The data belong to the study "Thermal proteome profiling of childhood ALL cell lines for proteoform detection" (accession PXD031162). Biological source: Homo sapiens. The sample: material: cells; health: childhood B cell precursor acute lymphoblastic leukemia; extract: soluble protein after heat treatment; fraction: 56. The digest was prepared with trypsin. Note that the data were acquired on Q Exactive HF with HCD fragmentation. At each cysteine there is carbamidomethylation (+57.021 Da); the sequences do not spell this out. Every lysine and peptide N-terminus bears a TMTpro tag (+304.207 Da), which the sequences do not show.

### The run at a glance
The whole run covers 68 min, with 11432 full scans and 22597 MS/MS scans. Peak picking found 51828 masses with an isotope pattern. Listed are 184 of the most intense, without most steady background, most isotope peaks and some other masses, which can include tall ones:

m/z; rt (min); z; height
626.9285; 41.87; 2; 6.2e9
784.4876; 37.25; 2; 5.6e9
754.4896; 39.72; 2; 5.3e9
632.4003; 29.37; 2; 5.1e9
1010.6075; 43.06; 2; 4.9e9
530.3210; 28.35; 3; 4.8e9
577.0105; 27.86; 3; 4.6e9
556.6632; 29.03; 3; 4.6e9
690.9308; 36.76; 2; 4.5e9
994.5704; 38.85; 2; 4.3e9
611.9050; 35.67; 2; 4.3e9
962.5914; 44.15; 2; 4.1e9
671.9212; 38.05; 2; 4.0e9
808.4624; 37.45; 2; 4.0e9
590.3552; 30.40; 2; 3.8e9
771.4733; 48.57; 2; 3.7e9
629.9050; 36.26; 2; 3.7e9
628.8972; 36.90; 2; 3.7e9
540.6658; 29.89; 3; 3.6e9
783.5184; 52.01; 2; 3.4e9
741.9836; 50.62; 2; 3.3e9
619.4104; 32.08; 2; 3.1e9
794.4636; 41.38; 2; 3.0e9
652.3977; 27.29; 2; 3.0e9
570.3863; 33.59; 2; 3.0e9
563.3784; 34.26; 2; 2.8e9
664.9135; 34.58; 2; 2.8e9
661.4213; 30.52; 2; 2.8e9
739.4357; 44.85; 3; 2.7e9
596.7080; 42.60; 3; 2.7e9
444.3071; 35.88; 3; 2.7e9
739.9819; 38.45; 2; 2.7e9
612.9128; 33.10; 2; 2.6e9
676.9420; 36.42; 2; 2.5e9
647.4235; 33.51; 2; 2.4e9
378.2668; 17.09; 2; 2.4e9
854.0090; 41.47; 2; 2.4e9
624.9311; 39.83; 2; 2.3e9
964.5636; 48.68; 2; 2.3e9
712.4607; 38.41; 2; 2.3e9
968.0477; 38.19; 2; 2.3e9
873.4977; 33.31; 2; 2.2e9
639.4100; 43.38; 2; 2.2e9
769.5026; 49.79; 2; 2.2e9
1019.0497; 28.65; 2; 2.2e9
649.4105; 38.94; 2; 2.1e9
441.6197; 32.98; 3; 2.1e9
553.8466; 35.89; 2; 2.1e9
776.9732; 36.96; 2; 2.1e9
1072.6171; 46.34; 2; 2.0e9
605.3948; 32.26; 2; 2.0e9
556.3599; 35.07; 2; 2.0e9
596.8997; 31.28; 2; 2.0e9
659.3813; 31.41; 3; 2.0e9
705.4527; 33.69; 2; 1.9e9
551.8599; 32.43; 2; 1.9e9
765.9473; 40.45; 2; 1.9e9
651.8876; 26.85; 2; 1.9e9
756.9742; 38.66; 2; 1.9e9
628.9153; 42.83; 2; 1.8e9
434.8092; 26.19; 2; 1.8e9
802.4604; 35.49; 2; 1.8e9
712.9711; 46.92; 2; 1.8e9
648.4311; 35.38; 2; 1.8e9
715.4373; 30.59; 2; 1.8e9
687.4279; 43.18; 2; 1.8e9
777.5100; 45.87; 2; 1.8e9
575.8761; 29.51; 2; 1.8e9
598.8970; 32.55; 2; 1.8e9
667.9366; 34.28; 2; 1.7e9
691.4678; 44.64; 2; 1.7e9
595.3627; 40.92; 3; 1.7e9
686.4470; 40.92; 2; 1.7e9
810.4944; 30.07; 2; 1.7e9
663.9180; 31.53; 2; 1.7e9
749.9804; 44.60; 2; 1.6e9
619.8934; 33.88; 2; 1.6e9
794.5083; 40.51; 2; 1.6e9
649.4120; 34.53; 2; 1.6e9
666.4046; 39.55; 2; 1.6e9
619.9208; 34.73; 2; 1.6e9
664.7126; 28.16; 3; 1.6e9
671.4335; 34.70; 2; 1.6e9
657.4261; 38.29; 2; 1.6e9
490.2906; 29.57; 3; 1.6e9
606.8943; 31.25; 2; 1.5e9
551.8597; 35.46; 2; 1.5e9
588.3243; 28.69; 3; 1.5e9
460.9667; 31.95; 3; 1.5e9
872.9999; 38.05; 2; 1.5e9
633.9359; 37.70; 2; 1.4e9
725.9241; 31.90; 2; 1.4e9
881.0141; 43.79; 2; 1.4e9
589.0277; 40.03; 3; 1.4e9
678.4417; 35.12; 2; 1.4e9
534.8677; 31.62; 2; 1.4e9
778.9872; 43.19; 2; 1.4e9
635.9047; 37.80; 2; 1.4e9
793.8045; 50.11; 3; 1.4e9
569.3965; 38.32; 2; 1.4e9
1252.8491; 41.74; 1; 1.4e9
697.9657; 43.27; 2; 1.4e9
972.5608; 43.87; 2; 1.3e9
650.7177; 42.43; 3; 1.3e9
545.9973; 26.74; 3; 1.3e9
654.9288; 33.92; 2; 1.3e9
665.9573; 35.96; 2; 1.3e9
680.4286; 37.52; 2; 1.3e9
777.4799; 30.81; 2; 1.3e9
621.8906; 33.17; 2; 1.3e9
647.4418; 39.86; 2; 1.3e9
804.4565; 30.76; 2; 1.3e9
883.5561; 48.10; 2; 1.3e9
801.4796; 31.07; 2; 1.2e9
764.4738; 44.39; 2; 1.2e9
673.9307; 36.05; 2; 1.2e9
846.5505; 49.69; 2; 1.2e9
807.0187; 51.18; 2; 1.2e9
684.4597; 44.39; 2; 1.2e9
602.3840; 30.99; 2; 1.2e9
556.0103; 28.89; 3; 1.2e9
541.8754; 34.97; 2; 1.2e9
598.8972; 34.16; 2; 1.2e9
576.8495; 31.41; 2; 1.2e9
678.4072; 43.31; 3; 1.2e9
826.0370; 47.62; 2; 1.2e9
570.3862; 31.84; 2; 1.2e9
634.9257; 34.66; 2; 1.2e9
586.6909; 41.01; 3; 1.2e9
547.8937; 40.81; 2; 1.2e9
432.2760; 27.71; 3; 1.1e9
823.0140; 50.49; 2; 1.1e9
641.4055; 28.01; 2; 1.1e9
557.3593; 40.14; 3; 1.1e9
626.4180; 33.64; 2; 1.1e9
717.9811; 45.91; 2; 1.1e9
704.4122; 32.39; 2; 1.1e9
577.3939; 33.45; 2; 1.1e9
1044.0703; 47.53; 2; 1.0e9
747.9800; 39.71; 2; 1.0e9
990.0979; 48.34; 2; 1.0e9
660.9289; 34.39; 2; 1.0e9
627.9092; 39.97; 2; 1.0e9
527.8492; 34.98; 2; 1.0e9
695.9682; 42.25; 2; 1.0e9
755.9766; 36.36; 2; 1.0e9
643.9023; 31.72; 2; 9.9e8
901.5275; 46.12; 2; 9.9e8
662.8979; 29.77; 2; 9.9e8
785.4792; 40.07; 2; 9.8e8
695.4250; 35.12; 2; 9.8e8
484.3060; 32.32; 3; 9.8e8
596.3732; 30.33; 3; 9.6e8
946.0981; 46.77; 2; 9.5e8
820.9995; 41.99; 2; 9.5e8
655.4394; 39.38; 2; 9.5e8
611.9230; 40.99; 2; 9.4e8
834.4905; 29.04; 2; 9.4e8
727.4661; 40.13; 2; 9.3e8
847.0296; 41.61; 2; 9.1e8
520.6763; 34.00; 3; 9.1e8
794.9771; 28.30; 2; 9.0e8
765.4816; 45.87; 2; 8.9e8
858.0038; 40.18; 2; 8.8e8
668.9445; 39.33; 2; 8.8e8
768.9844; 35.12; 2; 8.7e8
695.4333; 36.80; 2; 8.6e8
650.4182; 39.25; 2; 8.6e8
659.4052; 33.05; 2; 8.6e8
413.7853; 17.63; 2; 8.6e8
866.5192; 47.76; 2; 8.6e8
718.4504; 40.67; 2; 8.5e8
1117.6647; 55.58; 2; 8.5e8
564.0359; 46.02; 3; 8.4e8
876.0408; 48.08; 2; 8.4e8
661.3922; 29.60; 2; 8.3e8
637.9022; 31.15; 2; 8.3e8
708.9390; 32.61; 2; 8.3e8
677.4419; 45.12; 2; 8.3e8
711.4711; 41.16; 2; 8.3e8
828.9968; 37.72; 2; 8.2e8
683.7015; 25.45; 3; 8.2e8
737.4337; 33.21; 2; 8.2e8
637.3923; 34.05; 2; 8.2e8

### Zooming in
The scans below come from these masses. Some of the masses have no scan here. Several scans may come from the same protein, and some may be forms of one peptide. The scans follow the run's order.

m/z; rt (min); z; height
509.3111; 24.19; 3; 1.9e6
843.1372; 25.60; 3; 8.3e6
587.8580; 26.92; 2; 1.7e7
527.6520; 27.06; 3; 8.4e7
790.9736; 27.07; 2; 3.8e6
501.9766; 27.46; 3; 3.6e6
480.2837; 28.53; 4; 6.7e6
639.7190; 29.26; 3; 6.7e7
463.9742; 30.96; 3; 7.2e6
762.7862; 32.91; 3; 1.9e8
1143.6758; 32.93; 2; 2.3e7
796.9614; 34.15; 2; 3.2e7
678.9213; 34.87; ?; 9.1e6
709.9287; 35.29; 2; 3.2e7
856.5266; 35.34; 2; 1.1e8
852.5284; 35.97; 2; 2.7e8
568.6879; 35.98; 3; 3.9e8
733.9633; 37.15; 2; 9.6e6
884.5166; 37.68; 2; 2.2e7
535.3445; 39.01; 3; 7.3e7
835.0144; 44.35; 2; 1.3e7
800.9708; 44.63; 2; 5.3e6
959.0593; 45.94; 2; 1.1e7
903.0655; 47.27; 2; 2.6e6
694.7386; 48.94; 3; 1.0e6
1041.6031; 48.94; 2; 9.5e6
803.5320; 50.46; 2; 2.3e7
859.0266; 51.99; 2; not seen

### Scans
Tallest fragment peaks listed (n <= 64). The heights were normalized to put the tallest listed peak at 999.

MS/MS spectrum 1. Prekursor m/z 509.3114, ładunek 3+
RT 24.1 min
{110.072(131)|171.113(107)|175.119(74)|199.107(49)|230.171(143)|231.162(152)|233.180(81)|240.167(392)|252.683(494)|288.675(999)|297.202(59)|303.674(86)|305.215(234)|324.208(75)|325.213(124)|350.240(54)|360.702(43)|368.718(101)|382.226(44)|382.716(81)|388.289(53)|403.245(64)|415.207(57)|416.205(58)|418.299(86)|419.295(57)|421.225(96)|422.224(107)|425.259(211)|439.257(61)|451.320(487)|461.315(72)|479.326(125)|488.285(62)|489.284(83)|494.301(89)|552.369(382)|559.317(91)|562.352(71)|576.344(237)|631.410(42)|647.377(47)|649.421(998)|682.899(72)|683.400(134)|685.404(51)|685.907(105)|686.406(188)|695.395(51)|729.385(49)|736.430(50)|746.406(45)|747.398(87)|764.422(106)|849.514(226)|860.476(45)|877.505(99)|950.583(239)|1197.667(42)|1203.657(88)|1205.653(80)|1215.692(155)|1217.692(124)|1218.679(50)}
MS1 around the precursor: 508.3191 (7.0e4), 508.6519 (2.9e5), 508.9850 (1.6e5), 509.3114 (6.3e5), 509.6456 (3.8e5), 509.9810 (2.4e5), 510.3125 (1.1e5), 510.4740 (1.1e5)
Annotated peaks:
* 451.32 = y1 +K
* 552.37 = y2 +T
* 649.42 = y3 +P
* 325.21 = y3 2+
* 950.58 = y6 +STI
* 461.32 = b1 +R
* 231.16 = b1 2+
* 576.34 = b2 +N[+0.9840]
* 288.68 = b2 2+
* 764.42 = b4 +ST
* 382.72 = b4 2+
* 877.51 = b5 +I
* 439.26 = b5 2+
* 631.41 = y3-H2O
* 559.32 = b2-NH3
* 746.41 = b4-H2O
* 747.40 = b4-NH3
* 860.48 = b5-NH3
* 736.43 = a4
* 849.51 = a5
* 171.11 = int. PT-CO
* 199.11 = int. PT
* 305.22 = cleaved tag
Best match: RN[+0.9840]STIPTK
Confidence: confident, 99%
Alternative assignments: -

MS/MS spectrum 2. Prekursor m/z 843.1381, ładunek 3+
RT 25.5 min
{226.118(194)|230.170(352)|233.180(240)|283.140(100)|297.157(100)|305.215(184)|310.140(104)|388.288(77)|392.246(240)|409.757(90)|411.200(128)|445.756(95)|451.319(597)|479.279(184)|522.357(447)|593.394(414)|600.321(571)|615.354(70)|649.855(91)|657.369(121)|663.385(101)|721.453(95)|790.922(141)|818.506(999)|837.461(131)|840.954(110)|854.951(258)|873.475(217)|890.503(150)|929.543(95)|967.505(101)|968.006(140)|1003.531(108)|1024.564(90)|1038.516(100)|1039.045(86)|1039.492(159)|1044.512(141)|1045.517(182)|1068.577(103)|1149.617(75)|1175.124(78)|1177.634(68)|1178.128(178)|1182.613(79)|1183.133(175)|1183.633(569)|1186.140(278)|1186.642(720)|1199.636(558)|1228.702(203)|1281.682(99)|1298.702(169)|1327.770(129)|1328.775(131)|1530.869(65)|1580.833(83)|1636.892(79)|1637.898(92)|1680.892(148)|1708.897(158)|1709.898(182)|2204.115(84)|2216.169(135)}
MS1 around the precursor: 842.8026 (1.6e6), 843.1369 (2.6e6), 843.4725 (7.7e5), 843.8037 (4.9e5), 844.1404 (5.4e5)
Annotated peaks:
* 451.32 = y1 +K
* 522.36 = y2 +A
* 593.39 = y3 +A
* 721.45 = y4 +Q
* 818.51 = y5 +P
* 409.76 = y5 2+
* 1228.70 = y9
* 1327.77 = y10 +V
* 1636.89 = y13 +PPD
* 1024.56 = y17 2+
* 392.25 = b1 +S
* 479.28 = b2 +S
* 890.50 = b6
* 445.76 = b6 2+
* 1199.64 = b9 +PPD
* 600.32 = b9 2+
* 1298.70 = b10 +V
* 649.86 = b10 2+
* 1580.83 = b13 +PGQ
* 790.92 = b13 2+
* 1708.90 = b14 +Q
* 854.95 = b14 2+
* 967.51 = b16 2+ +PQ
* 929.54 = y6-NH3
* 873.48 = b6-NH3
* 1182.61 = b9-NH3
* 1281.68 = b10-NH3
* 1680.89 = a14
* 226.12 = int. QP
* 283.14 = int. PGQ
* 297.16 = int. PQA
* 310.14 = int. PPD
* 411.20 = int. PGQQ
* 305.22 = cleaved tag
* 968.01 = b16 2+ iso1
* 1328.78 = y10 iso1
* 1637.90 = y13 iso1
* 1709.90 = b14 iso1
Best match: SSPSARPPDVPGQQPQAAK selected as M+1
Confidence: confident, 99%
Alternative assignments: -

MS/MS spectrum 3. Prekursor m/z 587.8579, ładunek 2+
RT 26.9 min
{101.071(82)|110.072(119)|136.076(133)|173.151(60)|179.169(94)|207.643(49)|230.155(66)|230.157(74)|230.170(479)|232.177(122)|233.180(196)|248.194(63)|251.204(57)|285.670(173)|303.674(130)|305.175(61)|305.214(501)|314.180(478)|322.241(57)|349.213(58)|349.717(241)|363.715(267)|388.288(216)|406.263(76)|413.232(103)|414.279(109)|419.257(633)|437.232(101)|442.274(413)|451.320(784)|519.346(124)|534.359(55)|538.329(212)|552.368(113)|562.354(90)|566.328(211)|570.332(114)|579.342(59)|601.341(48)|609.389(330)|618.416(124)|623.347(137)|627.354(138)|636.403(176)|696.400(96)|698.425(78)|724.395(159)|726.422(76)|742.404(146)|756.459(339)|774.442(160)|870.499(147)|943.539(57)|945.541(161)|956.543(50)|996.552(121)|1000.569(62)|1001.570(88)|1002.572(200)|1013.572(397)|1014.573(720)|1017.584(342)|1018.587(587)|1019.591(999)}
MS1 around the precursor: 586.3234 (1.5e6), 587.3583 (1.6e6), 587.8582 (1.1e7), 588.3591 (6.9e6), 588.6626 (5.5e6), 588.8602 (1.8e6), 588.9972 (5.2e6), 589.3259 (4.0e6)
Annotated peaks: none made
Best match: unidentified

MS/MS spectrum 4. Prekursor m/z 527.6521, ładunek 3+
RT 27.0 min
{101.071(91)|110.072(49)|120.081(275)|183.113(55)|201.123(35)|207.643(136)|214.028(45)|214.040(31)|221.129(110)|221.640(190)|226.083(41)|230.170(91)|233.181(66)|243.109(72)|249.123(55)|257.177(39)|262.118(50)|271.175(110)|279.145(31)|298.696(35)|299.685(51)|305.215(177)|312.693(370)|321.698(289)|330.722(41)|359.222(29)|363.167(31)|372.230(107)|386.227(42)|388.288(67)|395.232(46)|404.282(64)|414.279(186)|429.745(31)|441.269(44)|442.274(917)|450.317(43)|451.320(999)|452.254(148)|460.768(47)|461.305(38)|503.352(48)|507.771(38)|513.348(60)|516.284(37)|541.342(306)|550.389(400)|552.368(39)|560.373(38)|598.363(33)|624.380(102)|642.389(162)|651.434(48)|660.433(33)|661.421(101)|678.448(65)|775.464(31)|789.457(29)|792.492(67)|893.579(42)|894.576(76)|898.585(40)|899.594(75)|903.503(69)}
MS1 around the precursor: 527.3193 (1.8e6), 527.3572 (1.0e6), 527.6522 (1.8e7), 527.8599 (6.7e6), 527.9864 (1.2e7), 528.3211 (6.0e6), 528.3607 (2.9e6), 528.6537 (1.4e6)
Annotated peaks:
* 451.32 = y1 +K
* 550.39 = y2 +V
* 678.45 = y3 +Q
* 792.49 = y4 +N
* 442.27 = b1 +H
* 221.64 = b1 2+
* 541.34 = b2 +V
* 271.18 = b2 2+
* 642.39 = b3 +T
* 321.70 = b3 2+
* 789.46 = b4 +F
* 395.23 = b4 2+
* 903.50 = b5 +N
* 452.25 = b5 2+
* 516.28 = b6 2+ +Q
* 660.43 = y3-H2O
* 661.42 = y3-NH3
* 775.46 = y4-NH3
* 624.38 = b3-H2O
* 312.69 = b3-H2O 2+
* 386.23 = b4-H2O 2+
* 507.77 = b6-NH3 2+
* 414.28 = a1
* 513.35 = a2
* 183.11 = int. VT-H2O
* 201.12 = int. VT
* 221.13 = int. TF-CO
* 243.11 = int. NQ
* 249.12 = int. TF
* 262.12 = int. FN
* 363.17 = int. TFN
* 101.07 = Imm-Q
* 110.07 = Imm-H
* 120.08 = Imm-F
* 305.22 = cleaved tag
Best match: HVTFNQVK
Confidence: confident, 99%
Alternative assignments: -

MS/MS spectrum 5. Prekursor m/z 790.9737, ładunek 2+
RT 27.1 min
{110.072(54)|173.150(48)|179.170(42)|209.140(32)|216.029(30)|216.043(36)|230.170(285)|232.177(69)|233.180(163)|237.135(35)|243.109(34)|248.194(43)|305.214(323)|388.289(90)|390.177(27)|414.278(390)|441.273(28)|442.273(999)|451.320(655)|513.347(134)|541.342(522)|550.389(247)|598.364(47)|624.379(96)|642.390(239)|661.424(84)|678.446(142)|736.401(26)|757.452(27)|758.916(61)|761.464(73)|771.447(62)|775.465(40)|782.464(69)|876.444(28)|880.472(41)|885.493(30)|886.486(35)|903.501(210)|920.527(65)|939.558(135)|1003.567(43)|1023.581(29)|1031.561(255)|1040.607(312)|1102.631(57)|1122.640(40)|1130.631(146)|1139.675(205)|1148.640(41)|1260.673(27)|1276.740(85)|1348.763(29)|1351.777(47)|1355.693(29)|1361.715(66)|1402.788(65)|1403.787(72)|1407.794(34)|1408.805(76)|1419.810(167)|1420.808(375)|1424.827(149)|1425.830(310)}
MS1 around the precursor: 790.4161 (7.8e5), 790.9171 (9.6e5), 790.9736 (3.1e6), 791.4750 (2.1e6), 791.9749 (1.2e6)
The same neutral mass as scan 4, in a different charge state and at about the same time. Shared peaks include that scan's b1, b2, b3, b5, y1, y2 and y3.
Annotated peaks:
* 451.32 = y1 +K
* 550.39 = y2 +V
* 678.45 = y3 +Q
* 939.56 = y5 +FN
* 1040.61 = y6 +T
* 1139.68 = y7 +V
* 442.27 = b1 +H
* 541.34 = b2 +V
* 642.39 = b3 +T
* 903.50 = b5 +FN
* 1031.56 = b6 +Q
* 1130.63 = b7 +V
* 661.42 = y3-NH3
* 775.47 = y4-NH3
* 1023.58 = y6-NH3
* 1122.64 = y7-NH3
* 624.38 = b3-H2O
* 771.45 = b4-H2O
* 885.49 = b5-H2O
* 414.28 = a1
* 513.35 = a2
* 1003.57 = a6
* 1102.63 = a7
* 782.46 = parent-NH3 2+
* 243.11 = int. NQ
* 390.18 = int. FNQ
* 110.07 = Imm-H
* 305.21 = cleaved tag
Best match: HVTFNQVK
Confidence: confident, 99%
Alternative assignments: -

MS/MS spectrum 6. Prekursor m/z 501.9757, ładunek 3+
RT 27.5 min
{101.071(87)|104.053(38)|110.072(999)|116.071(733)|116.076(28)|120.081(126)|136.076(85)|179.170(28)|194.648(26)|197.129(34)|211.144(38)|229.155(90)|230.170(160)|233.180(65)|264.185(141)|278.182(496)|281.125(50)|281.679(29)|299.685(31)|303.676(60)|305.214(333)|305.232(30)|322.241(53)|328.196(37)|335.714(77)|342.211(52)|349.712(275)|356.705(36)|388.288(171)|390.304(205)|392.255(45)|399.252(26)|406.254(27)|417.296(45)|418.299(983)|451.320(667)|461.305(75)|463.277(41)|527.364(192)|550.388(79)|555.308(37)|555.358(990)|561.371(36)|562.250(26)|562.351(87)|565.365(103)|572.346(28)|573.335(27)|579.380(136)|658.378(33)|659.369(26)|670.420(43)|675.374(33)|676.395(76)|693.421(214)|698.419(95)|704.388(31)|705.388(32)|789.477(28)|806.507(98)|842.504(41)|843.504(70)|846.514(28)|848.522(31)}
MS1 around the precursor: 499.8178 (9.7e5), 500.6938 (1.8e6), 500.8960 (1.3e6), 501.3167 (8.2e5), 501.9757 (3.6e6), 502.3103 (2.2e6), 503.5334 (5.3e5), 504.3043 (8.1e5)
Annotated peaks:
* 451.32 = y1 +K
* 579.38 = y2 +Q
* 693.42 = y3 +N
* 806.51 = y4 +L
* 418.30 = b1 +L
* 555.36 = b2 +H
* 278.18 = b2 2+
* 698.42 = b3 +E[+14.0157]
* 349.71 = b3 2+
* 406.25 = b4 2+ +L
* 463.28 = b5 2+ +N
* 561.37 = y2-H2O
* 562.35 = y2-NH3
* 281.68 = y2-NH3 2+
* 676.40 = y3-NH3
* 789.48 = y4-NH3
* 390.30 = a1
* 527.36 = a2
* 670.42 = a3
* 281.13 = int. HE[+14.0157]
* 101.07 = Imm-Q
* 110.07 = Imm-H
* 305.21 = cleaved tag
Best match: LHE[+14.0157]LNQK
Confidence: probable, 90%
Alternative assignments: -

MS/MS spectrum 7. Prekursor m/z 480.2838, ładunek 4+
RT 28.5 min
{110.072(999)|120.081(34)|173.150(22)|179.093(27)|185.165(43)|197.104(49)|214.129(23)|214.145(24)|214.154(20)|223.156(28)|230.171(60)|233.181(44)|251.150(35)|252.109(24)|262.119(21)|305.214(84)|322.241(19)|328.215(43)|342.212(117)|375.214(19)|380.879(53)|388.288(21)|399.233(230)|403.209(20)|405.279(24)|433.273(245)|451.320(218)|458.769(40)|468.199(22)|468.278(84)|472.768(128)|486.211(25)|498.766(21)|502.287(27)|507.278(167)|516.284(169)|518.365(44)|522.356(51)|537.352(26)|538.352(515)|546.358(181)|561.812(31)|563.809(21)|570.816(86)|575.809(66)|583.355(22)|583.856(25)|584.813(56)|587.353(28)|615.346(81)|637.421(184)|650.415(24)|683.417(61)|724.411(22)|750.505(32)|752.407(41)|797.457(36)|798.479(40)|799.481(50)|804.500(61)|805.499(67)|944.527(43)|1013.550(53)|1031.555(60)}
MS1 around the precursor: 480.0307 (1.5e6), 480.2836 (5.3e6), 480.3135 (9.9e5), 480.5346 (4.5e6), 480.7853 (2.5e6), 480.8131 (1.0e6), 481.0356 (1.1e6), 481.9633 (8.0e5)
Annotated peaks:
* 451.32 = y1 +K
* 538.35 = y2 +S
* 637.42 = y3 +V
* 750.51 = y4 +L
* 433.27 = b1 +Q
* 546.36 = b2 +I
* 683.42 = b3 +H
* 342.21 = b3 2+
* 797.46 = b4 +N
* 399.23 = b4 2+
* 944.53 = b5 +F
* 472.77 = b5 2+
* 1031.56 = b6 +S
* 516.28 = b6 2+
* 584.81 = b7 2+ +H
* 1013.55 = b6-H2O
* 507.28 = b6-H2O 2+
* 575.81 = b7-H2O 2+
* 405.28 = a1
* 518.37 = a2
* 223.16 = int. IH-CO
* 251.15 = int. IH
* 252.11 = int. HN
* 262.12 = int. NF
* 486.21 = int. HNFS
* 110.07 = Imm-H
* 120.08 = Imm-F
* 305.21 = cleaved tag
Best match: QIHNFSHLVSK
Confidence: confident, 99%
Alternative assignments: -

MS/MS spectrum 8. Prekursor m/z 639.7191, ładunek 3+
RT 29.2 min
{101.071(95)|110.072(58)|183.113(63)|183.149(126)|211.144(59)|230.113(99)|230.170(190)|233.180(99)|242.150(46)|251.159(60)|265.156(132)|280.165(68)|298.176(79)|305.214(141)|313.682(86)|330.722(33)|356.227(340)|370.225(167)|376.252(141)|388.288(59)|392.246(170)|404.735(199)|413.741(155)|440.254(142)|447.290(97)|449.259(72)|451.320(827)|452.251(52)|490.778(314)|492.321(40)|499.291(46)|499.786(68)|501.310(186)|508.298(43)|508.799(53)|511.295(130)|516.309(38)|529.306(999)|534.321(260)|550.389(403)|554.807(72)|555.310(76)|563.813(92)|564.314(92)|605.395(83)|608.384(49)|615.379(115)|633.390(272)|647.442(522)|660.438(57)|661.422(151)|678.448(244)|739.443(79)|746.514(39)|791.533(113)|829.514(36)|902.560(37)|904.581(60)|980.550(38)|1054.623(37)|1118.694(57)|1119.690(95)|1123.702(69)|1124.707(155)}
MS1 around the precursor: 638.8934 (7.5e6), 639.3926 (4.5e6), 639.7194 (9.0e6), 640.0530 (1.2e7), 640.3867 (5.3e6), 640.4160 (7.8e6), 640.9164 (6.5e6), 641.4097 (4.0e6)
Annotated peaks:
* 451.32 = y1 +K
* 550.39 = y2 +V
* 678.45 = y3 +Q
* 791.53 = y4 +I
* 392.25 = b1 +S
* 529.31 = b2 +H
* 265.16 = b2 2+
* 313.68 = b3 2+ +P
* 739.44 = b4 +L
* 370.23 = b4 2+
* 413.74 = b5 2+ +S
* 449.26 = b6 2+ +A
* 499.79 = b7 2+ +T
* 563.81 = b8 2+ +Q
* 660.44 = y3-H2O
* 661.42 = y3-NH3
* 902.56 = y5-NH3
* 511.30 = b2-H2O
* 404.74 = b5-H2O 2+
* 440.25 = b6-H2O 2+
* 980.55 = b7-H2O
* 490.78 = b7-H2O 2+
* 554.81 = b8-H2O 2+
* 501.31 = a2
* 183.15 = int. PL-CO
* 211.14 = int. PL
* 230.11 = int. TQ
* 242.15 = int. QI
* 280.17 = int. PLS-H2O
* 298.18 = int. PLS
* 101.07 = Imm-Q
* 110.07 = Imm-H
* 305.21 = cleaved tag
* 555.31 = b8-H2O 2+ iso1
* 564.31 = b8 2+ iso1
Best match: SHPLSATQIQVK
Confidence: confident, 99%
Alternative assignments: -

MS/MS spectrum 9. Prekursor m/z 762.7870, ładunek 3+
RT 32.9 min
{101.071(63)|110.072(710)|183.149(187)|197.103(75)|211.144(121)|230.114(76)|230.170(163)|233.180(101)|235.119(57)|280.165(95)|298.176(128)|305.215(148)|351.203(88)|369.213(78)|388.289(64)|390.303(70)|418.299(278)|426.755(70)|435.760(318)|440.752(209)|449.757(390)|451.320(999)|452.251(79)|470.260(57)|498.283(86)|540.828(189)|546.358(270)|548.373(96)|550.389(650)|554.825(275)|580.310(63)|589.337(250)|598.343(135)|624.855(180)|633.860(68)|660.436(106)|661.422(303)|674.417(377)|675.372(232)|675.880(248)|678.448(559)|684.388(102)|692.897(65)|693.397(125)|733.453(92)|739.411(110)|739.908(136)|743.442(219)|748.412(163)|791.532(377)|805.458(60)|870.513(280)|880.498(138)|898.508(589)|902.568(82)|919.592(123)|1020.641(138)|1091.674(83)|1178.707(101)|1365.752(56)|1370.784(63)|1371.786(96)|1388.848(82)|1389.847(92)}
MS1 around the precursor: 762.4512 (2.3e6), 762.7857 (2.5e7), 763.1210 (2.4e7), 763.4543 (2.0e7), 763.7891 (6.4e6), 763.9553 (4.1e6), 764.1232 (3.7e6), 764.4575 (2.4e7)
Relative to scan 8, this peptide measures about 369.20 Da heavier. The peaks in common include that scan's y1, y2, y3 and y4. Shifted by that mass, divided by the ion's charge: scan 8's b2 to 898.51 (b5 here), b2 2+ to 449.76 (b5 2+ here), b3 2+ to 498.28 (b6 2+ here), b4 2+ to 554.83 (b7 2+ here), b5 2+ to 598.34 (b8 2+ here).
Annotated peaks:
* 451.32 = y1 +K
* 550.39 = y2 +V
* 678.45 = y3 +Q
* 791.53 = y4 +I
* 919.59 = y5 +Q
* 1020.64 = y6 +T
* 1091.67 = y7 +A
* 1178.71 = y8 +S
* 1388.85 = y10 +PL
* 418.30 = b1 +L
* 546.36 = b2 +Q
* 674.42 = b3 +Q
* 898.51 = b5 +SH
* 449.76 = b5 2+
* 498.28 = b6 2+ +P
* 554.83 = b7 2+ +L
* 598.34 = b8 2+ +S
* 633.86 = b9 2+ +A
* 684.39 = b10 2+ +T
* 748.41 = b11 2+ +Q
* 660.44 = y3-H2O
* 661.42 = y3-NH3
* 902.57 = y5-NH3
* 743.44 = b4-H2O
* 880.50 = b5-H2O
* 440.75 = b5-H2O 2+
* 589.34 = b8-H2O 2+
* 624.86 = b9-H2O 2+
* 739.41 = b11-H2O 2+
* 390.30 = a1
* 870.51 = a5
* 183.15 = int. PL-CO
* 211.14 = int. PL
* 230.11 = int. TQ
* 235.12 = int. HP
* 280.17 = int. PLS-H2O
* 298.18 = int. PLS
* 369.21 = int. PLSA
* 470.26 = int. PLSAT
* 101.07 = Imm-Q
* 110.07 = Imm-H
* 305.22 = cleaved tag
* 739.91 = b11-H2O 2+ iso1
* 1389.85 = y10 iso1
Best match: LQQSHPLSATQIQVK
Confidence: confident, 99%
Alternative assignments: -

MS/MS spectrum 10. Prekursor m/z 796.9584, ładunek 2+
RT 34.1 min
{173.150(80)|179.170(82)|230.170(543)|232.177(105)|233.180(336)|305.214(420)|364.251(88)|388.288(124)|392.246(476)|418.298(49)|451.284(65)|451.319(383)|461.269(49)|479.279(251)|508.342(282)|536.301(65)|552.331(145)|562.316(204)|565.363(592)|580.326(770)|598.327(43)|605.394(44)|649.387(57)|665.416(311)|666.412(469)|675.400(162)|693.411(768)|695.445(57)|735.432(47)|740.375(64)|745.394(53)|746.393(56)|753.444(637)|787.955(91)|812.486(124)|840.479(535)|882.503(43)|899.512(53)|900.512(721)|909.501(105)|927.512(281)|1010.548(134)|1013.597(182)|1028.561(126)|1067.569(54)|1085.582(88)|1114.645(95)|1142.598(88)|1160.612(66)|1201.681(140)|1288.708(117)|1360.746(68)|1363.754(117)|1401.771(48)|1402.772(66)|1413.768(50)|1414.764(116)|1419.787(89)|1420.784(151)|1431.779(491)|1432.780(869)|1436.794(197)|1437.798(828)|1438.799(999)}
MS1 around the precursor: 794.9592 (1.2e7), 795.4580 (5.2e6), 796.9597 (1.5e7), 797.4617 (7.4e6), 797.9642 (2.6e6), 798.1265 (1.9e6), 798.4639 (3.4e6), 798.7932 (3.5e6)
Annotated peaks:
* 451.32 = y1 +K
* 508.34 = y2 +G
* 565.36 = y3 +G
* 666.41 = y4 +T
* 753.44 = y5 +S
* 900.51 = y6 +F
* 1013.60 = y7 +I
* 1114.65 = y8 +T
* 1201.68 = y9 +S
* 392.25 = b1 +S
* 479.28 = b2 +S
* 580.33 = b3 +T
* 693.41 = b4 +I
* 840.48 = b5 +F
* 927.51 = b6 +S
* 1028.56 = b7 +T
* 1085.58 = b8 +G
* 1142.60 = b9 +G
* 649.39 = y4-NH3
* 735.43 = y5-H2O
* 882.50 = y6-H2O
* 461.27 = b2-H2O
* 562.32 = b3-H2O
* 675.40 = b4-H2O
* 909.50 = b6-H2O
* 1010.55 = b7-H2O
* 1067.57 = b8-H2O
* 364.25 = a1
* 451.28 = a2
* 552.33 = a3
* 665.42 = a4
* 812.49 = a5
* 899.51 = a6
* 787.96 = parent-H2O 2+
* 305.21 = cleaved tag
Best match: SSTIFSTGGK
Confidence: confident, 99%
Alternative assignments: -

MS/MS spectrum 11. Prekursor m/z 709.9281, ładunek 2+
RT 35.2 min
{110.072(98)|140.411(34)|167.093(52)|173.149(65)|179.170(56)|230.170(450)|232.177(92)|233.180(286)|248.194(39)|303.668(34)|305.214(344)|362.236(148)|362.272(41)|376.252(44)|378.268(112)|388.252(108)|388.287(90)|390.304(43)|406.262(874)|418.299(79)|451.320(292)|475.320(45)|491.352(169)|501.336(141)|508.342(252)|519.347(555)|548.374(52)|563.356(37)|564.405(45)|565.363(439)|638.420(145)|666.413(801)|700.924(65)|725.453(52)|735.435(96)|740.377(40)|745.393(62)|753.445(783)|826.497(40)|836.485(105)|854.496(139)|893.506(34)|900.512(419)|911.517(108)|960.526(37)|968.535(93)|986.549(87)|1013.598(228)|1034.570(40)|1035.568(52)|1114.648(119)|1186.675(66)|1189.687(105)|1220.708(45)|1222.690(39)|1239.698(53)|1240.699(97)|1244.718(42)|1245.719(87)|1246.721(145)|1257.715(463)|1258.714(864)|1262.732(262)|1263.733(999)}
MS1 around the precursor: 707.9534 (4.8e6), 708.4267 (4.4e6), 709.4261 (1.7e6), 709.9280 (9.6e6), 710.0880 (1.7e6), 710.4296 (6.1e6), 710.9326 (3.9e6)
Relative to scan 10, the neutral mass is about 174.06 Da lighter. Shared peaks include scan 10's y1, y2, y3, y6 and y7. Shifted by that mass: that scan's b3 to 406.26 (b1 here), b4 to 519.35 (b2 here), b5 to 666.41 (b3 here), b6 to 753.45 (b4 here), b7 to 854.50 (b5 here).
Annotated peaks:
* 451.32 = y1 +K
* 508.34 = y2 +G
* 565.36 = y3 +G
* 900.51 = y6 +FST
* 1013.60 = y7 +I
* 406.26 = b1 +T
* 519.35 = b2 +I
* 666.41 = b3 +F
* 753.45 = b4 +S
* 854.50 = b5 +T
* 911.52 = b6 +G
* 968.54 = b7 +G
* 501.34 = b2-H2O
* 735.44 = b4-H2O
* 836.49 = b5-H2O
* 893.51 = b6-H2O
* 378.27 = a1
* 491.35 = a2
* 638.42 = a3
* 725.45 = a4
* 826.50 = a5
* 700.92 = parent-H2O 2+
* 305.21 = cleaved tag
Best match: TIFSTGGK
Confidence: confident, 99%
Alternative assignments: -

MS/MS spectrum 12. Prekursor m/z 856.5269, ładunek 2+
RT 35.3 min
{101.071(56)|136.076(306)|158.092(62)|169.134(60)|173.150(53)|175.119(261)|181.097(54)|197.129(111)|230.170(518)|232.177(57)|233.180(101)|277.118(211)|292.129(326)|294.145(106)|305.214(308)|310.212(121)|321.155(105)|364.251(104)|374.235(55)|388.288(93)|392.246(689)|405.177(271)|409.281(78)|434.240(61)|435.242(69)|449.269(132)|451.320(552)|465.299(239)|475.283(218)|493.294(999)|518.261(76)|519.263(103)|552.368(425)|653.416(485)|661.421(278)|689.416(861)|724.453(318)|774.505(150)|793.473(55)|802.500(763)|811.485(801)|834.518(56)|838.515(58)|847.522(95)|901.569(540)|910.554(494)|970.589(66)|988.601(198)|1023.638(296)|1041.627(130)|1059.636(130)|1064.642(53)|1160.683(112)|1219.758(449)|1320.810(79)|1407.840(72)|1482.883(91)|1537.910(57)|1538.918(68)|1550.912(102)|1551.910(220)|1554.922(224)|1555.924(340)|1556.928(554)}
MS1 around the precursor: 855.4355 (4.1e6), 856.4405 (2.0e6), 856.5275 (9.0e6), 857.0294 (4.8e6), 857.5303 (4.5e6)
Annotated peaks:
* 451.32 = y1 +K
* 552.37 = y2 +T
* 653.42 = y3 +T
* 724.45 = y4 +A
* 811.49 = y5 +S
* 910.55 = y6 +V
* 1023.64 = y7 +I
* 1219.76 = y9 +PV
* 1320.81 = y10 +T
* 392.25 = b1 +S
* 493.29 = b2 +T
* 689.42 = b4 +PV
* 802.50 = b5 +I
* 901.57 = b6 +V
* 988.60 = b7 +S
* 1059.64 = b8 +A
* 1160.68 = b9 +T
* 793.47 = y5-H2O
* 475.28 = b2-H2O
* 970.59 = b7-H2O
* 1041.63 = b8-H2O
* 364.25 = a1
* 465.30 = a2
* 661.42 = a4
* 774.51 = a5
* 847.52 = parent-H2O 2+
* 169.13 = int. PV-CO
* 197.13 = int. PV
* 310.21 = int. PVI
* 409.28 = int. PVIV
* 305.21 = cleaved tag
Best match: STPVIVSATTK
Confidence: confident, 99%
Alternative assignments: -

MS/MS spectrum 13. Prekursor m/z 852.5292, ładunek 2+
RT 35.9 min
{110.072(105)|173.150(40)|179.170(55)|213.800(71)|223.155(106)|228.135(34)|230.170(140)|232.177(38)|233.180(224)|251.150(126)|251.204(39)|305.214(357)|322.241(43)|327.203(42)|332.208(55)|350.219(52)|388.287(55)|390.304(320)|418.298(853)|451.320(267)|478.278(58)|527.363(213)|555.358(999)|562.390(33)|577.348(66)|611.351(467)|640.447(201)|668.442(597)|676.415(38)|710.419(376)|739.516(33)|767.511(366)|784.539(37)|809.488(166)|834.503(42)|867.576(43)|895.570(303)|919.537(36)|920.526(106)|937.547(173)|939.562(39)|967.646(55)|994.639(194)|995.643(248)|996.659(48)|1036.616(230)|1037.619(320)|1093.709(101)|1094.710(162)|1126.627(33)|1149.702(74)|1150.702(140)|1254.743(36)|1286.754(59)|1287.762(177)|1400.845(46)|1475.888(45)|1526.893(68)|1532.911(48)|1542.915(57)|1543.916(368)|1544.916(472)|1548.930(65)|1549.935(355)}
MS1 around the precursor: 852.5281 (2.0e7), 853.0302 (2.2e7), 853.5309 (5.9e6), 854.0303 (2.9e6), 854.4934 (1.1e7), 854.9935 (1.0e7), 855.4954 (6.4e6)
Annotated peaks:
* 451.32 = y1 +K
* 611.35 = y2 +C
* 710.42 = y3 +V
* 809.49 = y4 +V
* 937.55 = y5 +Q
* 1036.62 = y6 +V
* 1149.70 = y7 +I
* 1286.75 = y8 +H
* 418.30 = b1 +L
* 555.36 = b2 +H
* 668.44 = b3 +I
* 767.51 = b4 +V
* 895.57 = b5 +Q
* 994.64 = b6 +V
* 1093.71 = b7 +V
* 920.53 = y5-NH3
* 390.30 = a1
* 527.36 = a2
* 640.45 = a3
* 739.52 = a4
* 867.58 = a5
* 223.16 = int. HI-CO
* 228.14 = int. VQ
* 251.15 = int. HI
* 327.20 = int. VQV
* 350.22 = int. HIV
* 478.28 = int. HIVQ
* 110.07 = Imm-H
* 305.21 = cleaved tag
Best match: LHIVQVVCK
Confidence: confident, 99%
Alternative assignments: -

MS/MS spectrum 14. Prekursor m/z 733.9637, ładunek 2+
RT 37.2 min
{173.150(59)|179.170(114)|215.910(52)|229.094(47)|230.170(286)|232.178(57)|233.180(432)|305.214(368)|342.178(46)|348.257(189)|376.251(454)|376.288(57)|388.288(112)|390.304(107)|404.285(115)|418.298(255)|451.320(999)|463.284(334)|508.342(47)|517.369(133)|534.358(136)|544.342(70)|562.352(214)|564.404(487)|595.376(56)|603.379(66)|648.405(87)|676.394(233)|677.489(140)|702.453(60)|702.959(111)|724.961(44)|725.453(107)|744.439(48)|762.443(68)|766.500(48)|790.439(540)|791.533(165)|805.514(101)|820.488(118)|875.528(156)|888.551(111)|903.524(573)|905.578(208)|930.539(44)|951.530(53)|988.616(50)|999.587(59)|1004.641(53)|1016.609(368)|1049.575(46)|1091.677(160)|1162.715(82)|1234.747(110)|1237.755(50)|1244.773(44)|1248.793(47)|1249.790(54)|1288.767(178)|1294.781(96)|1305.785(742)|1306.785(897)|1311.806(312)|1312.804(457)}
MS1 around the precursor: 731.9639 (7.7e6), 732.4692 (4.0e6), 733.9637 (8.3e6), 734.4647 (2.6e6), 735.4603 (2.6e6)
Annotated peaks:
* 451.32 = y1 +K
* 564.40 = y2 +L
* 677.49 = y3 +L
* 791.53 = y4 +N
* 905.58 = y5 +N
* 1004.64 = y6 +V
* 1091.68 = y7 +S
* 376.25 = b1 +A
* 463.28 = b2 +S
* 562.35 = b3 +V
* 676.39 = b4 +N
* 790.44 = b5 +N
* 903.52 = b6 +L
* 1016.61 = b7 +L
* 888.55 = y5-NH3
* 544.34 = b3-H2O
* 999.59 = b7-NH3
* 348.26 = a1
* 534.36 = a3
* 648.41 = a4
* 762.44 = a5
* 875.53 = a6
* 988.62 = a7
* 724.96 = parent-H2O 2+
* 725.45 = parent-NH3 2+
* 229.09 = int. NN
* 342.18 = int. NNL
* 305.21 = cleaved tag
Best match: ASVNNLLK
Confidence: confident, 99%
Alternative assignments: -

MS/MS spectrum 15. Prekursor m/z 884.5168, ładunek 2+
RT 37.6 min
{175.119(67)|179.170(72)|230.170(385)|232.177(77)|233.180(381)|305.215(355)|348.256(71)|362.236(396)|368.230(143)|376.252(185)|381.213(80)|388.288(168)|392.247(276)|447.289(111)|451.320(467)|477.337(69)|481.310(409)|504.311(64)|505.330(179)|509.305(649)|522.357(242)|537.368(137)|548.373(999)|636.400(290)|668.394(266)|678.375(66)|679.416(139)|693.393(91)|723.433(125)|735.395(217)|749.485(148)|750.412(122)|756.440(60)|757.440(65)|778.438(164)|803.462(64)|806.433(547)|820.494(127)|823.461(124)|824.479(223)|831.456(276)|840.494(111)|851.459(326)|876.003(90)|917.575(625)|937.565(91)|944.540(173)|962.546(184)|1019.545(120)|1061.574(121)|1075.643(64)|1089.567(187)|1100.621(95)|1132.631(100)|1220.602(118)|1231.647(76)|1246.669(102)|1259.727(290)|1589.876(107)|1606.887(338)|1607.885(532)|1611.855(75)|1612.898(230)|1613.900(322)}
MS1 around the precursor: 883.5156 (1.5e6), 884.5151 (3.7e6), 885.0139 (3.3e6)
Annotated peaks:
* 451.32 = y1 +K
* 522.36 = y2 +A
* 636.40 = y3 +N
* 749.49 = y4 +L
* 917.58 = y6 +PA
* 1075.64 = y8 +GT
* 1259.73 = y10 +PS
* 362.24 = b1 +G
* 509.31 = b2 +F
* 693.39 = b4 +PS
* 750.41 = b5 +G
* 851.46 = b6 +T
* 1019.55 = b8 +PA
* 1132.63 = b9 +L
* 1246.67 = b10 +N
* 505.33 = y2-NH3
* 481.31 = a2
* 823.46 = a6
* 876.00 = parent-NH3 2+
* 305.22 = cleaved tag
Best match: GFPSGTPALNAK
Confidence: confident, 99%
Alternative assignments: -

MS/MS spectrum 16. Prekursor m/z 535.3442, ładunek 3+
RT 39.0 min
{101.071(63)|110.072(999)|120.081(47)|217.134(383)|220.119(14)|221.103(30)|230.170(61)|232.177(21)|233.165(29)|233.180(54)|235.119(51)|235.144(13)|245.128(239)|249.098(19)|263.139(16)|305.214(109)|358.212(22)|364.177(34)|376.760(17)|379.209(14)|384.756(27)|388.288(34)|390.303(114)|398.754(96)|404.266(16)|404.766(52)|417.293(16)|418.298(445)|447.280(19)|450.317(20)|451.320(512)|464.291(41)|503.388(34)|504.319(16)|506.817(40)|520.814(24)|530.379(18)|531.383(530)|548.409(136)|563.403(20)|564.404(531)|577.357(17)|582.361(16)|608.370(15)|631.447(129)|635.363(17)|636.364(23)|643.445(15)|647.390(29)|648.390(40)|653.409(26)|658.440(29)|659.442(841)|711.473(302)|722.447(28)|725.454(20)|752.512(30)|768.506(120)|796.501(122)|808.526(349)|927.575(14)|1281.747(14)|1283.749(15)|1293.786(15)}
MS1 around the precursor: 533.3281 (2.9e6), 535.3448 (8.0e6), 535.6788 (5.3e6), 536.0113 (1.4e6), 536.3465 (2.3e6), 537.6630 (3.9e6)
Annotated peaks:
* 451.32 = y1 +K
* 564.40 = y2 +L
* 711.47 = y3 +F
* 808.53 = y4 +P
* 404.77 = y4 2+
* 418.30 = b1 +L
* 531.38 = b2 +L
* 659.44 = b3 +Q
* 796.50 = b4 +H
* 398.75 = b4 2+
* 447.28 = b5 2+ +P
* 520.81 = b6 2+ +F
* 577.36 = b7 2+ +L
* 390.30 = a1
* 503.39 = a2
* 631.45 = a3
* 768.51 = a4
* 217.13 = int. PF-CO
* 235.12 = int. HP
* 245.13 = int. PF
* 358.21 = int. PFL
* 379.21 = int. LQH
* 101.07 = Imm-Q
* 110.07 = Imm-H
* 120.08 = Imm-F
* 305.21 = cleaved tag
Best match: LLQHPFLK
Confidence: probable, 90%
Alternative assignments: LLQHPFIK (unlikely, 10%)
The sequence fits with Ile and with Leu.

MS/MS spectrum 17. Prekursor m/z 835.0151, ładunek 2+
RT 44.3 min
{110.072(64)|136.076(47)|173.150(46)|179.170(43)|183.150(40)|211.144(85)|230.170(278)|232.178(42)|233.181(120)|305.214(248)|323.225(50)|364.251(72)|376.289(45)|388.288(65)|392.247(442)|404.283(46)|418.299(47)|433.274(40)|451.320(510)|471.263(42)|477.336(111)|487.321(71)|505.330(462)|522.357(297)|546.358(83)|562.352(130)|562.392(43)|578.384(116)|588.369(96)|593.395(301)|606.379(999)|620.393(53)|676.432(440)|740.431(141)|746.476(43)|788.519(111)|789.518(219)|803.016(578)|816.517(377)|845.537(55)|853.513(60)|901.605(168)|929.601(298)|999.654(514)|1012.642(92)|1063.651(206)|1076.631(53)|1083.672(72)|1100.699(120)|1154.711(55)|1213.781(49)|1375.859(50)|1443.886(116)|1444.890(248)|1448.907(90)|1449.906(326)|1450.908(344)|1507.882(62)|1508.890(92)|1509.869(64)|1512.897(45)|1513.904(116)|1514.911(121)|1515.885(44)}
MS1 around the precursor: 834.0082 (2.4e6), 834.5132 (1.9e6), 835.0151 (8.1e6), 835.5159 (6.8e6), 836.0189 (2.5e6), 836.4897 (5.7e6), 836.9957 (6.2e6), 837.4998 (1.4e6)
Annotated peaks:
* 451.32 = y1 +K
* 522.36 = y2 +A
* 593.40 = y3 +A
* 740.43 = y4 +M[+15.9949]
* 853.51 = y5 +I
* 1063.65 = y7 +PL
* 392.25 = b1 +S
* 505.33 = b2 +L
* 606.38 = b3 +T
* 816.52 = b5 +PL
* 929.60 = b6 +I
* 1076.63 = b7 +M[+15.9949]
* 676.43 = y4-CH4SO
* 789.52 = y5-CH4SO
* 999.65 = y7-CH4SO
* 1100.70 = y8-CH4SO
* 1213.78 = y9-CH4SO
* 487.32 = b2-H2O
* 588.37 = b3-H2O
* 1012.64 = b7-CH4SO
* 1083.67 = b8-CH4SO
* 1154.71 = b9-CH4SO
* 364.25 = a1
* 477.34 = a2
* 578.38 = a3
* 788.52 = a5
* 901.61 = a6
* 803.02 = parent-CH4SO 2+
* 183.15 = int. PL-CO
* 211.14 = int. PL
* 471.26 = int. PLIM[+15.9949]
* 305.21 = cleaved tag
Best match: SLTPLIM[+15.9949]AAK
Confidence: confident, 99%
Alternative assignments: -

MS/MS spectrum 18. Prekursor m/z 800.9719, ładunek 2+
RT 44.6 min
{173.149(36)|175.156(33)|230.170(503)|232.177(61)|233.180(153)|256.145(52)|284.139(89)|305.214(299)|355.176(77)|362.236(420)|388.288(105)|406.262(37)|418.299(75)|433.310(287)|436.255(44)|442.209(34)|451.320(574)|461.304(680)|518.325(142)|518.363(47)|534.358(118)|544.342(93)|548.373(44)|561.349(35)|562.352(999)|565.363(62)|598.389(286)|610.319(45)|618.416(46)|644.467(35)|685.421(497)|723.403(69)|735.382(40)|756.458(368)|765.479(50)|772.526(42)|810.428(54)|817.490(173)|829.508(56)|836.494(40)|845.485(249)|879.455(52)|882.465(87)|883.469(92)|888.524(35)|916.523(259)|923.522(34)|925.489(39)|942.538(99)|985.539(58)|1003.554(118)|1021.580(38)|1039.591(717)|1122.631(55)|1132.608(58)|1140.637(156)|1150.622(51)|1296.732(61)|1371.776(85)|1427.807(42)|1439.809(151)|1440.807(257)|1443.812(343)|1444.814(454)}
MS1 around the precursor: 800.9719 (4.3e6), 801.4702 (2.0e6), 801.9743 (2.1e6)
Annotated peaks:
* 451.32 = y1 +K
* 598.39 = y2 +F
* 685.42 = y3 +S
* 756.46 = y4 +A
* 942.54 = y5 +W
* 1039.59 = y6 +P
* 1140.64 = y7 +T
* 362.24 = b1 +G
* 461.30 = b2 +V
* 562.35 = b3 +T
* 845.49 = b5 +PW
* 916.52 = b6 +A
* 1003.55 = b7 +S
* 1150.62 = b8 +F
* 1021.58 = y6-H2O
* 1122.63 = y7-H2O
* 544.34 = b3-H2O
* 985.54 = b7-H2O
* 1132.61 = b8-H2O
* 433.31 = a2
* 534.36 = a3
* 817.49 = a5
* 888.52 = a6
* 256.15 = int. PW-CO
* 284.14 = int. PW
* 355.18 = int. PWA
* 442.21 = int. PWAS
* 305.21 = cleaved tag
Best match: GVTPWASFK
Confidence: confident, 99%
Alternative assignments: -

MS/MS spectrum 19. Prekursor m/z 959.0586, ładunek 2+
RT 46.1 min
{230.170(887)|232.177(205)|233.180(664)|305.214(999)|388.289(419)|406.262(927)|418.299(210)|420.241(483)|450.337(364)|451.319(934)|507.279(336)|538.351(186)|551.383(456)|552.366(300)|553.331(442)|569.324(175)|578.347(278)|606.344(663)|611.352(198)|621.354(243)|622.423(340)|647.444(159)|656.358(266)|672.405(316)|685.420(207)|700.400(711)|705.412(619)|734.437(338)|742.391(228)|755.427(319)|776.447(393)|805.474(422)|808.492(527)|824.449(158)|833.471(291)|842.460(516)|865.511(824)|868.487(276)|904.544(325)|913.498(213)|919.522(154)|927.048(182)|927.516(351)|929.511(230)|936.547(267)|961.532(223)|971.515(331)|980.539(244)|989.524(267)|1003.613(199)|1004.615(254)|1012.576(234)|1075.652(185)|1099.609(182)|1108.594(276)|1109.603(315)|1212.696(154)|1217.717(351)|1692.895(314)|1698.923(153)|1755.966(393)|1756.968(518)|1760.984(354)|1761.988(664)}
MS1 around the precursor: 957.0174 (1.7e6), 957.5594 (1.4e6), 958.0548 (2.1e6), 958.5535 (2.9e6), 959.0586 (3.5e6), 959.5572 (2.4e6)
Annotated peaks:
* 451.32 = y1 +K
* 552.37 = y2 +T
* 808.49 = y5 +GAQ
* 936.55 = y6 +Q
* 1217.72 = y9 +PAL
* 406.26 = b1 +T
* 553.33 = b2 +F
* 700.40 = b3 +F
* 868.49 = b5 +PA
* 734.44 = y4-NH3
* 919.52 = y6-NH3
* 672.41 = a3
* 305.21 = cleaved tag
Best match: TFFPALQGAQTK
Confidence: confident, 99%
Alternative assignments: -

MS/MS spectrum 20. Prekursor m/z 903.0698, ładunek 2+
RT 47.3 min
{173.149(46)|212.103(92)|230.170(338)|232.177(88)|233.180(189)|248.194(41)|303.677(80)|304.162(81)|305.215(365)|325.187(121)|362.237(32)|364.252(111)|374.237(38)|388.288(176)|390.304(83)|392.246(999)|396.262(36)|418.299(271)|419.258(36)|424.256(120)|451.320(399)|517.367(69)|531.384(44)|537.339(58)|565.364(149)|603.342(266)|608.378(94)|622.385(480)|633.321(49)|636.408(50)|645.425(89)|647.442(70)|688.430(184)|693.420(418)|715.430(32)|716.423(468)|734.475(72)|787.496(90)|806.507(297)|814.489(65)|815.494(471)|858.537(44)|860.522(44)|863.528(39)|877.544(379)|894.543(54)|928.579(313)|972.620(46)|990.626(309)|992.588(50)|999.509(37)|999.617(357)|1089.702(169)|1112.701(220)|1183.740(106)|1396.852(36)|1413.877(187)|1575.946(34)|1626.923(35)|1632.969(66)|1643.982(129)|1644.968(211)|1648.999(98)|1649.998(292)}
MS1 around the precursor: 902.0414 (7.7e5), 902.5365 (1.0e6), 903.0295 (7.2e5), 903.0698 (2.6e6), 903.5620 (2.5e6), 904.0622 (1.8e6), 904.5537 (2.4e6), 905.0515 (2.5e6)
Annotated peaks:
* 451.32 = y1 +K
* 565.36 = y2 +N
* 622.39 = y3 +G
* 693.42 = y4 +A
* 806.51 = y5 +L
* 877.54 = y6 +A
* 990.63 = y7 +I
* 1089.70 = y8 +V
* 1413.88 = y11 +PNI
* 392.25 = b1 +S
* 603.34 = b3 +PN
* 716.42 = b4 +I
* 815.49 = b5 +V
* 928.58 = b6 +I
* 999.62 = b7 +A
* 1112.70 = b8 +L
* 1183.74 = b9 +A
* 860.52 = y6-NH3
* 1396.85 = y11-NH3
* 364.25 = a1
* 688.43 = a4
* 787.50 = a5
* 894.54 = parent-NH3 2+
* 212.10 = int. PN
* 325.19 = int. PNI
* 424.26 = int. PNIV
* 537.34 = int. PNIVI
* 608.38 = int. PNIVIA
* 305.22 = cleaved tag
Best match: SPNIVIALAGNK
Confidence: probable, 90%
Alternative assignments: -

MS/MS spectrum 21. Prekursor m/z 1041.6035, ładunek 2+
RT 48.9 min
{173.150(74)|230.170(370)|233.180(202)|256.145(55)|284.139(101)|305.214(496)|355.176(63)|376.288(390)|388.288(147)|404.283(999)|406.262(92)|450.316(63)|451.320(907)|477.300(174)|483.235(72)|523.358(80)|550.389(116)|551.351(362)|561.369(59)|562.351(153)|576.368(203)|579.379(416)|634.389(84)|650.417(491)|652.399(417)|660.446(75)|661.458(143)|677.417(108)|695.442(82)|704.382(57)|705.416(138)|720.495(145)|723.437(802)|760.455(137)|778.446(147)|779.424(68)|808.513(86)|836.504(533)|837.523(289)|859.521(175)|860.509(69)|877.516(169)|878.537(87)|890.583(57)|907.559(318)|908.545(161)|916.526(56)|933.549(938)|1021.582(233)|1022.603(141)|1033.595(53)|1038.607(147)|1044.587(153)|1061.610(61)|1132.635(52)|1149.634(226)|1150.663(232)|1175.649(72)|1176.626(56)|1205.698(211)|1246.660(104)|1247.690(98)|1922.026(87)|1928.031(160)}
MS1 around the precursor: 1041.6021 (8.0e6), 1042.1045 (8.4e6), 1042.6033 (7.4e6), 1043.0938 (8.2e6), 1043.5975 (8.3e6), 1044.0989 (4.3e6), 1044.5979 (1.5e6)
Annotated peaks:
* 451.32 = y1 +K
* 579.38 = y2 +Q
* 650.42 = y3 +A
* 933.55 = y5 +PW
* 1061.61 = y6 +Q
* 1175.65 = y7 +N
* 404.28 = b1 +V
* 551.35 = b2 +F
* 652.40 = b3 +T
* 723.44 = b4 +A
* 907.56 = b6 +IA
* 561.37 = y2-H2O
* 562.35 = y2-NH3
* 916.53 = y5-NH3
* 1044.59 = y6-NH3
* 634.39 = b3-H2O
* 1132.64 = b8-NH3
* 376.29 = a1
* 523.36 = a2
* 695.44 = a4
* 256.15 = int. PW-CO
* 284.14 = int. PW
* 355.18 = int. PWA
* 483.24 = int. QPWA
* 305.21 = cleaved tag
Best match: VFTAIANQPWAQK
Confidence: confident, 99%
Alternative assignments: -

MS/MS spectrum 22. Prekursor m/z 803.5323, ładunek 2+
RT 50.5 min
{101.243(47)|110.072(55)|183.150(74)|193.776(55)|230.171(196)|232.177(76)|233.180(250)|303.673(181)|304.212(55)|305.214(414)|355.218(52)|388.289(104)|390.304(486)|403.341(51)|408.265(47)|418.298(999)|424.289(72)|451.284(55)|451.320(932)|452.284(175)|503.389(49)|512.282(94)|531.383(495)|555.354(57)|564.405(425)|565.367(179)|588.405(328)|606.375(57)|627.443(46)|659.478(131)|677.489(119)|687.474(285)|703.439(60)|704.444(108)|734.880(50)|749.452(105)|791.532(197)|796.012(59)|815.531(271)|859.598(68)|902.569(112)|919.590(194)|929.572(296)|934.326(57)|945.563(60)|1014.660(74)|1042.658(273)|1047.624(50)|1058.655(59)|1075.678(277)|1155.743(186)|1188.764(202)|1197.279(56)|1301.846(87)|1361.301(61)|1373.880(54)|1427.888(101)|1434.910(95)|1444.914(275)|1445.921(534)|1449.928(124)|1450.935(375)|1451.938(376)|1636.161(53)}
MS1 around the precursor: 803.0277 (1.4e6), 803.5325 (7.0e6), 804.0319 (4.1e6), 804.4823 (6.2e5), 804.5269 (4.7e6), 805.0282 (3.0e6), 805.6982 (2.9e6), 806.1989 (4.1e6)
Annotated peaks:
* 451.32 = y1 +K
* 564.41 = y2 +L
* 677.49 = y3 +L
* 791.53 = y4 +N
* 919.59 = y5 +Q
* 1075.68 = y7 +GV
* 1188.76 = y8 +I
* 418.30 = b1 +L
* 531.38 = b2 +I
* 588.41 = b3 +G
* 687.47 = b4 +V
* 815.53 = b5 +Q
* 929.57 = b6 +N
* 1042.66 = b7 +L
* 1155.74 = b8 +L
* 659.48 = y3-H2O
* 902.57 = y5-NH3
* 1058.66 = y7-NH3
* 390.30 = a1
* 503.39 = a2
* 1014.66 = a7
* 305.21 = cleaved tag
Best match: LIGVQNLLK
Confidence: confident, 99%
Alternative assignments: -

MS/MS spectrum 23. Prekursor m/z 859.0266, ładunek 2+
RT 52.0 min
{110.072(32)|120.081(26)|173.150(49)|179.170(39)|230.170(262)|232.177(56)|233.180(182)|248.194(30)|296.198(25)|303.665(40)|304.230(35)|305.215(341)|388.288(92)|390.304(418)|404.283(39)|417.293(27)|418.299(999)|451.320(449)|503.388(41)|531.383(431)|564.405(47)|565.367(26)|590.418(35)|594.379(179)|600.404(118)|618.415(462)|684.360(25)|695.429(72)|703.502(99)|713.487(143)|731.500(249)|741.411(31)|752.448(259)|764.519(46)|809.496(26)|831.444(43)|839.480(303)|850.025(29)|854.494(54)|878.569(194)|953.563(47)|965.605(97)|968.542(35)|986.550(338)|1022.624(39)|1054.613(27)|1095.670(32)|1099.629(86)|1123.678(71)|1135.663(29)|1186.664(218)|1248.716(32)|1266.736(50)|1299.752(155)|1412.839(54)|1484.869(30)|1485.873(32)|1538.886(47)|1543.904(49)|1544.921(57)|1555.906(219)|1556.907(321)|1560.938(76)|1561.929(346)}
Annotated peaks:
* 451.32 = y1 +K
* 594.38 = y2 +E[+14.0157]
* 695.43 = y3 +T
* 752.45 = y4 +G
* 839.48 = y5 +S
* 986.55 = y6 +F
* 1099.63 = y7 +I
* 1186.66 = y8 +S
* 1299.75 = y9 +I
* 418.30 = b1 +I
* 531.38 = b2 +I
* 618.42 = b3 +S
* 731.50 = b4 +I
* 878.57 = b5 +F
* 965.61 = b6 +S
* 1022.62 = b7 +G
* 1123.68 = b8 +T
* 1266.74 = b9 +E[+14.0157]
* 968.54 = y6-H2O
* 600.40 = b3-H2O
* 713.49 = b4-H2O
* 1248.72 = b9-H2O
* 390.30 = a1
* 503.39 = a2
* 590.42 = a3
* 703.50 = a4
* 1095.67 = a8
* 850.03 = parent-H2O 2+
* 120.08 = Imm-F
* 305.22 = cleaved tag
Best match: IISIFSGTE[+14.0157]K
Confidence: probable, 90%
Alternative assignments: -

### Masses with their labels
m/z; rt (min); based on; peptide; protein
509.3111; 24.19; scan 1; RN[+0.9840]STIPTK; HSPA1L (or a close relative)
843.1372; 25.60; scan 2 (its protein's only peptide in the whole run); SSPSARPPDVPGQQPQAAK selected as M+1; ZFP91 (rests on one peptide)
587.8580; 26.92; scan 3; unknown; -
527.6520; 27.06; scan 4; HVTFNQVK; WARS1
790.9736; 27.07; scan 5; HVTFNQVK; WARS1
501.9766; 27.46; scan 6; LHE[+14.0157]LNQK; SPTAN1
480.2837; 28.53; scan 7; QIHNFSHLVSK; LSG1
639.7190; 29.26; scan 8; SHPLSATQIQVK; SPTAN1
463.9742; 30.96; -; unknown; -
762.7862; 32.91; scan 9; LQQSHPLSATQIQVK; SPTAN1
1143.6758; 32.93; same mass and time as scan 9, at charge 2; LQQSHPLSATQIQVK; SPTAN1
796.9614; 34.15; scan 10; SSTIFSTGGK; PAK2
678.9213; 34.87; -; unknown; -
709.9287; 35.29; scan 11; TIFSTGGK; PAK2
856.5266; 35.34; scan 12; STPVIVSATTK; AKAP12
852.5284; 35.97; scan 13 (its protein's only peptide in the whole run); LHIVQVVCK; CLIC1 (rests on one peptide)
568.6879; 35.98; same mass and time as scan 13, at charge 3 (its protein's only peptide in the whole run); LHIVQVVCK; CLIC1 (rests on one peptide)
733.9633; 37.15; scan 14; ASVNNLLK; SPTAN1 (or a close relative)
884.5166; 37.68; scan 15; GFPSGTPALNAK; PAK2
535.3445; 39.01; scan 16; LLQHPFLK; PAK2 (or a close relative)
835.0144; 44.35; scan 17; SLTPLIM[+15.9949]AAK; PAK2
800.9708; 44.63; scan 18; GVTPWASFK; AKAP12
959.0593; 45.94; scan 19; TFFPALQGAQTK; WARS1
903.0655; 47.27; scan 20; SPNIVIALAGNK; RAB5C
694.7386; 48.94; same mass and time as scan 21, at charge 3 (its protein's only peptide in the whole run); VFTAIANQPWAQK; PSMD5 (rests on one peptide)
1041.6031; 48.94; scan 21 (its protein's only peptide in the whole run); VFTAIANQPWAQK; PSMD5 (rests on one peptide)
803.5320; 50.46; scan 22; LIGVQNLLK; SPTAN1
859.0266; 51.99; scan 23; IISIFSGTE[+14.0157]K; PAK2

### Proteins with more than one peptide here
- Scans 4, 5 and 19: 2 peptides of Tryptophan--tRNA ligase, cytoplasmic (WARS1, P23381). These scans cover residues 257-264 and 338-349 of its 471 residues.
- Scans 6, 8, 9, 14 and 22: 5 peptides of Spectrin alpha chain, non-erythrocytic 1 (SPTAN1, Q13813). These scans cover residues 321-335, 816-824, 865-871 and 1691-1698 of its 2472 residues. 1 of the peptides could also come from a close relative.
- Scans 10, 11, 15, 16, 17 and 23: 6 peptides of Serine/threonine-protein kinase PAK 2 (PAK2, Q13177). These scans cover residues 19-28, 53-62, 149-160, 494-501 and 508-517 of its 524 residues. 1 of the peptides could also come from a close relative.
- Scans 12 and 18: 2 peptides of A-kinase anchor protein 12 (AKAP12, Q02952). These scans cover residues 606-614 and 1483-1493 of its 1782 residues.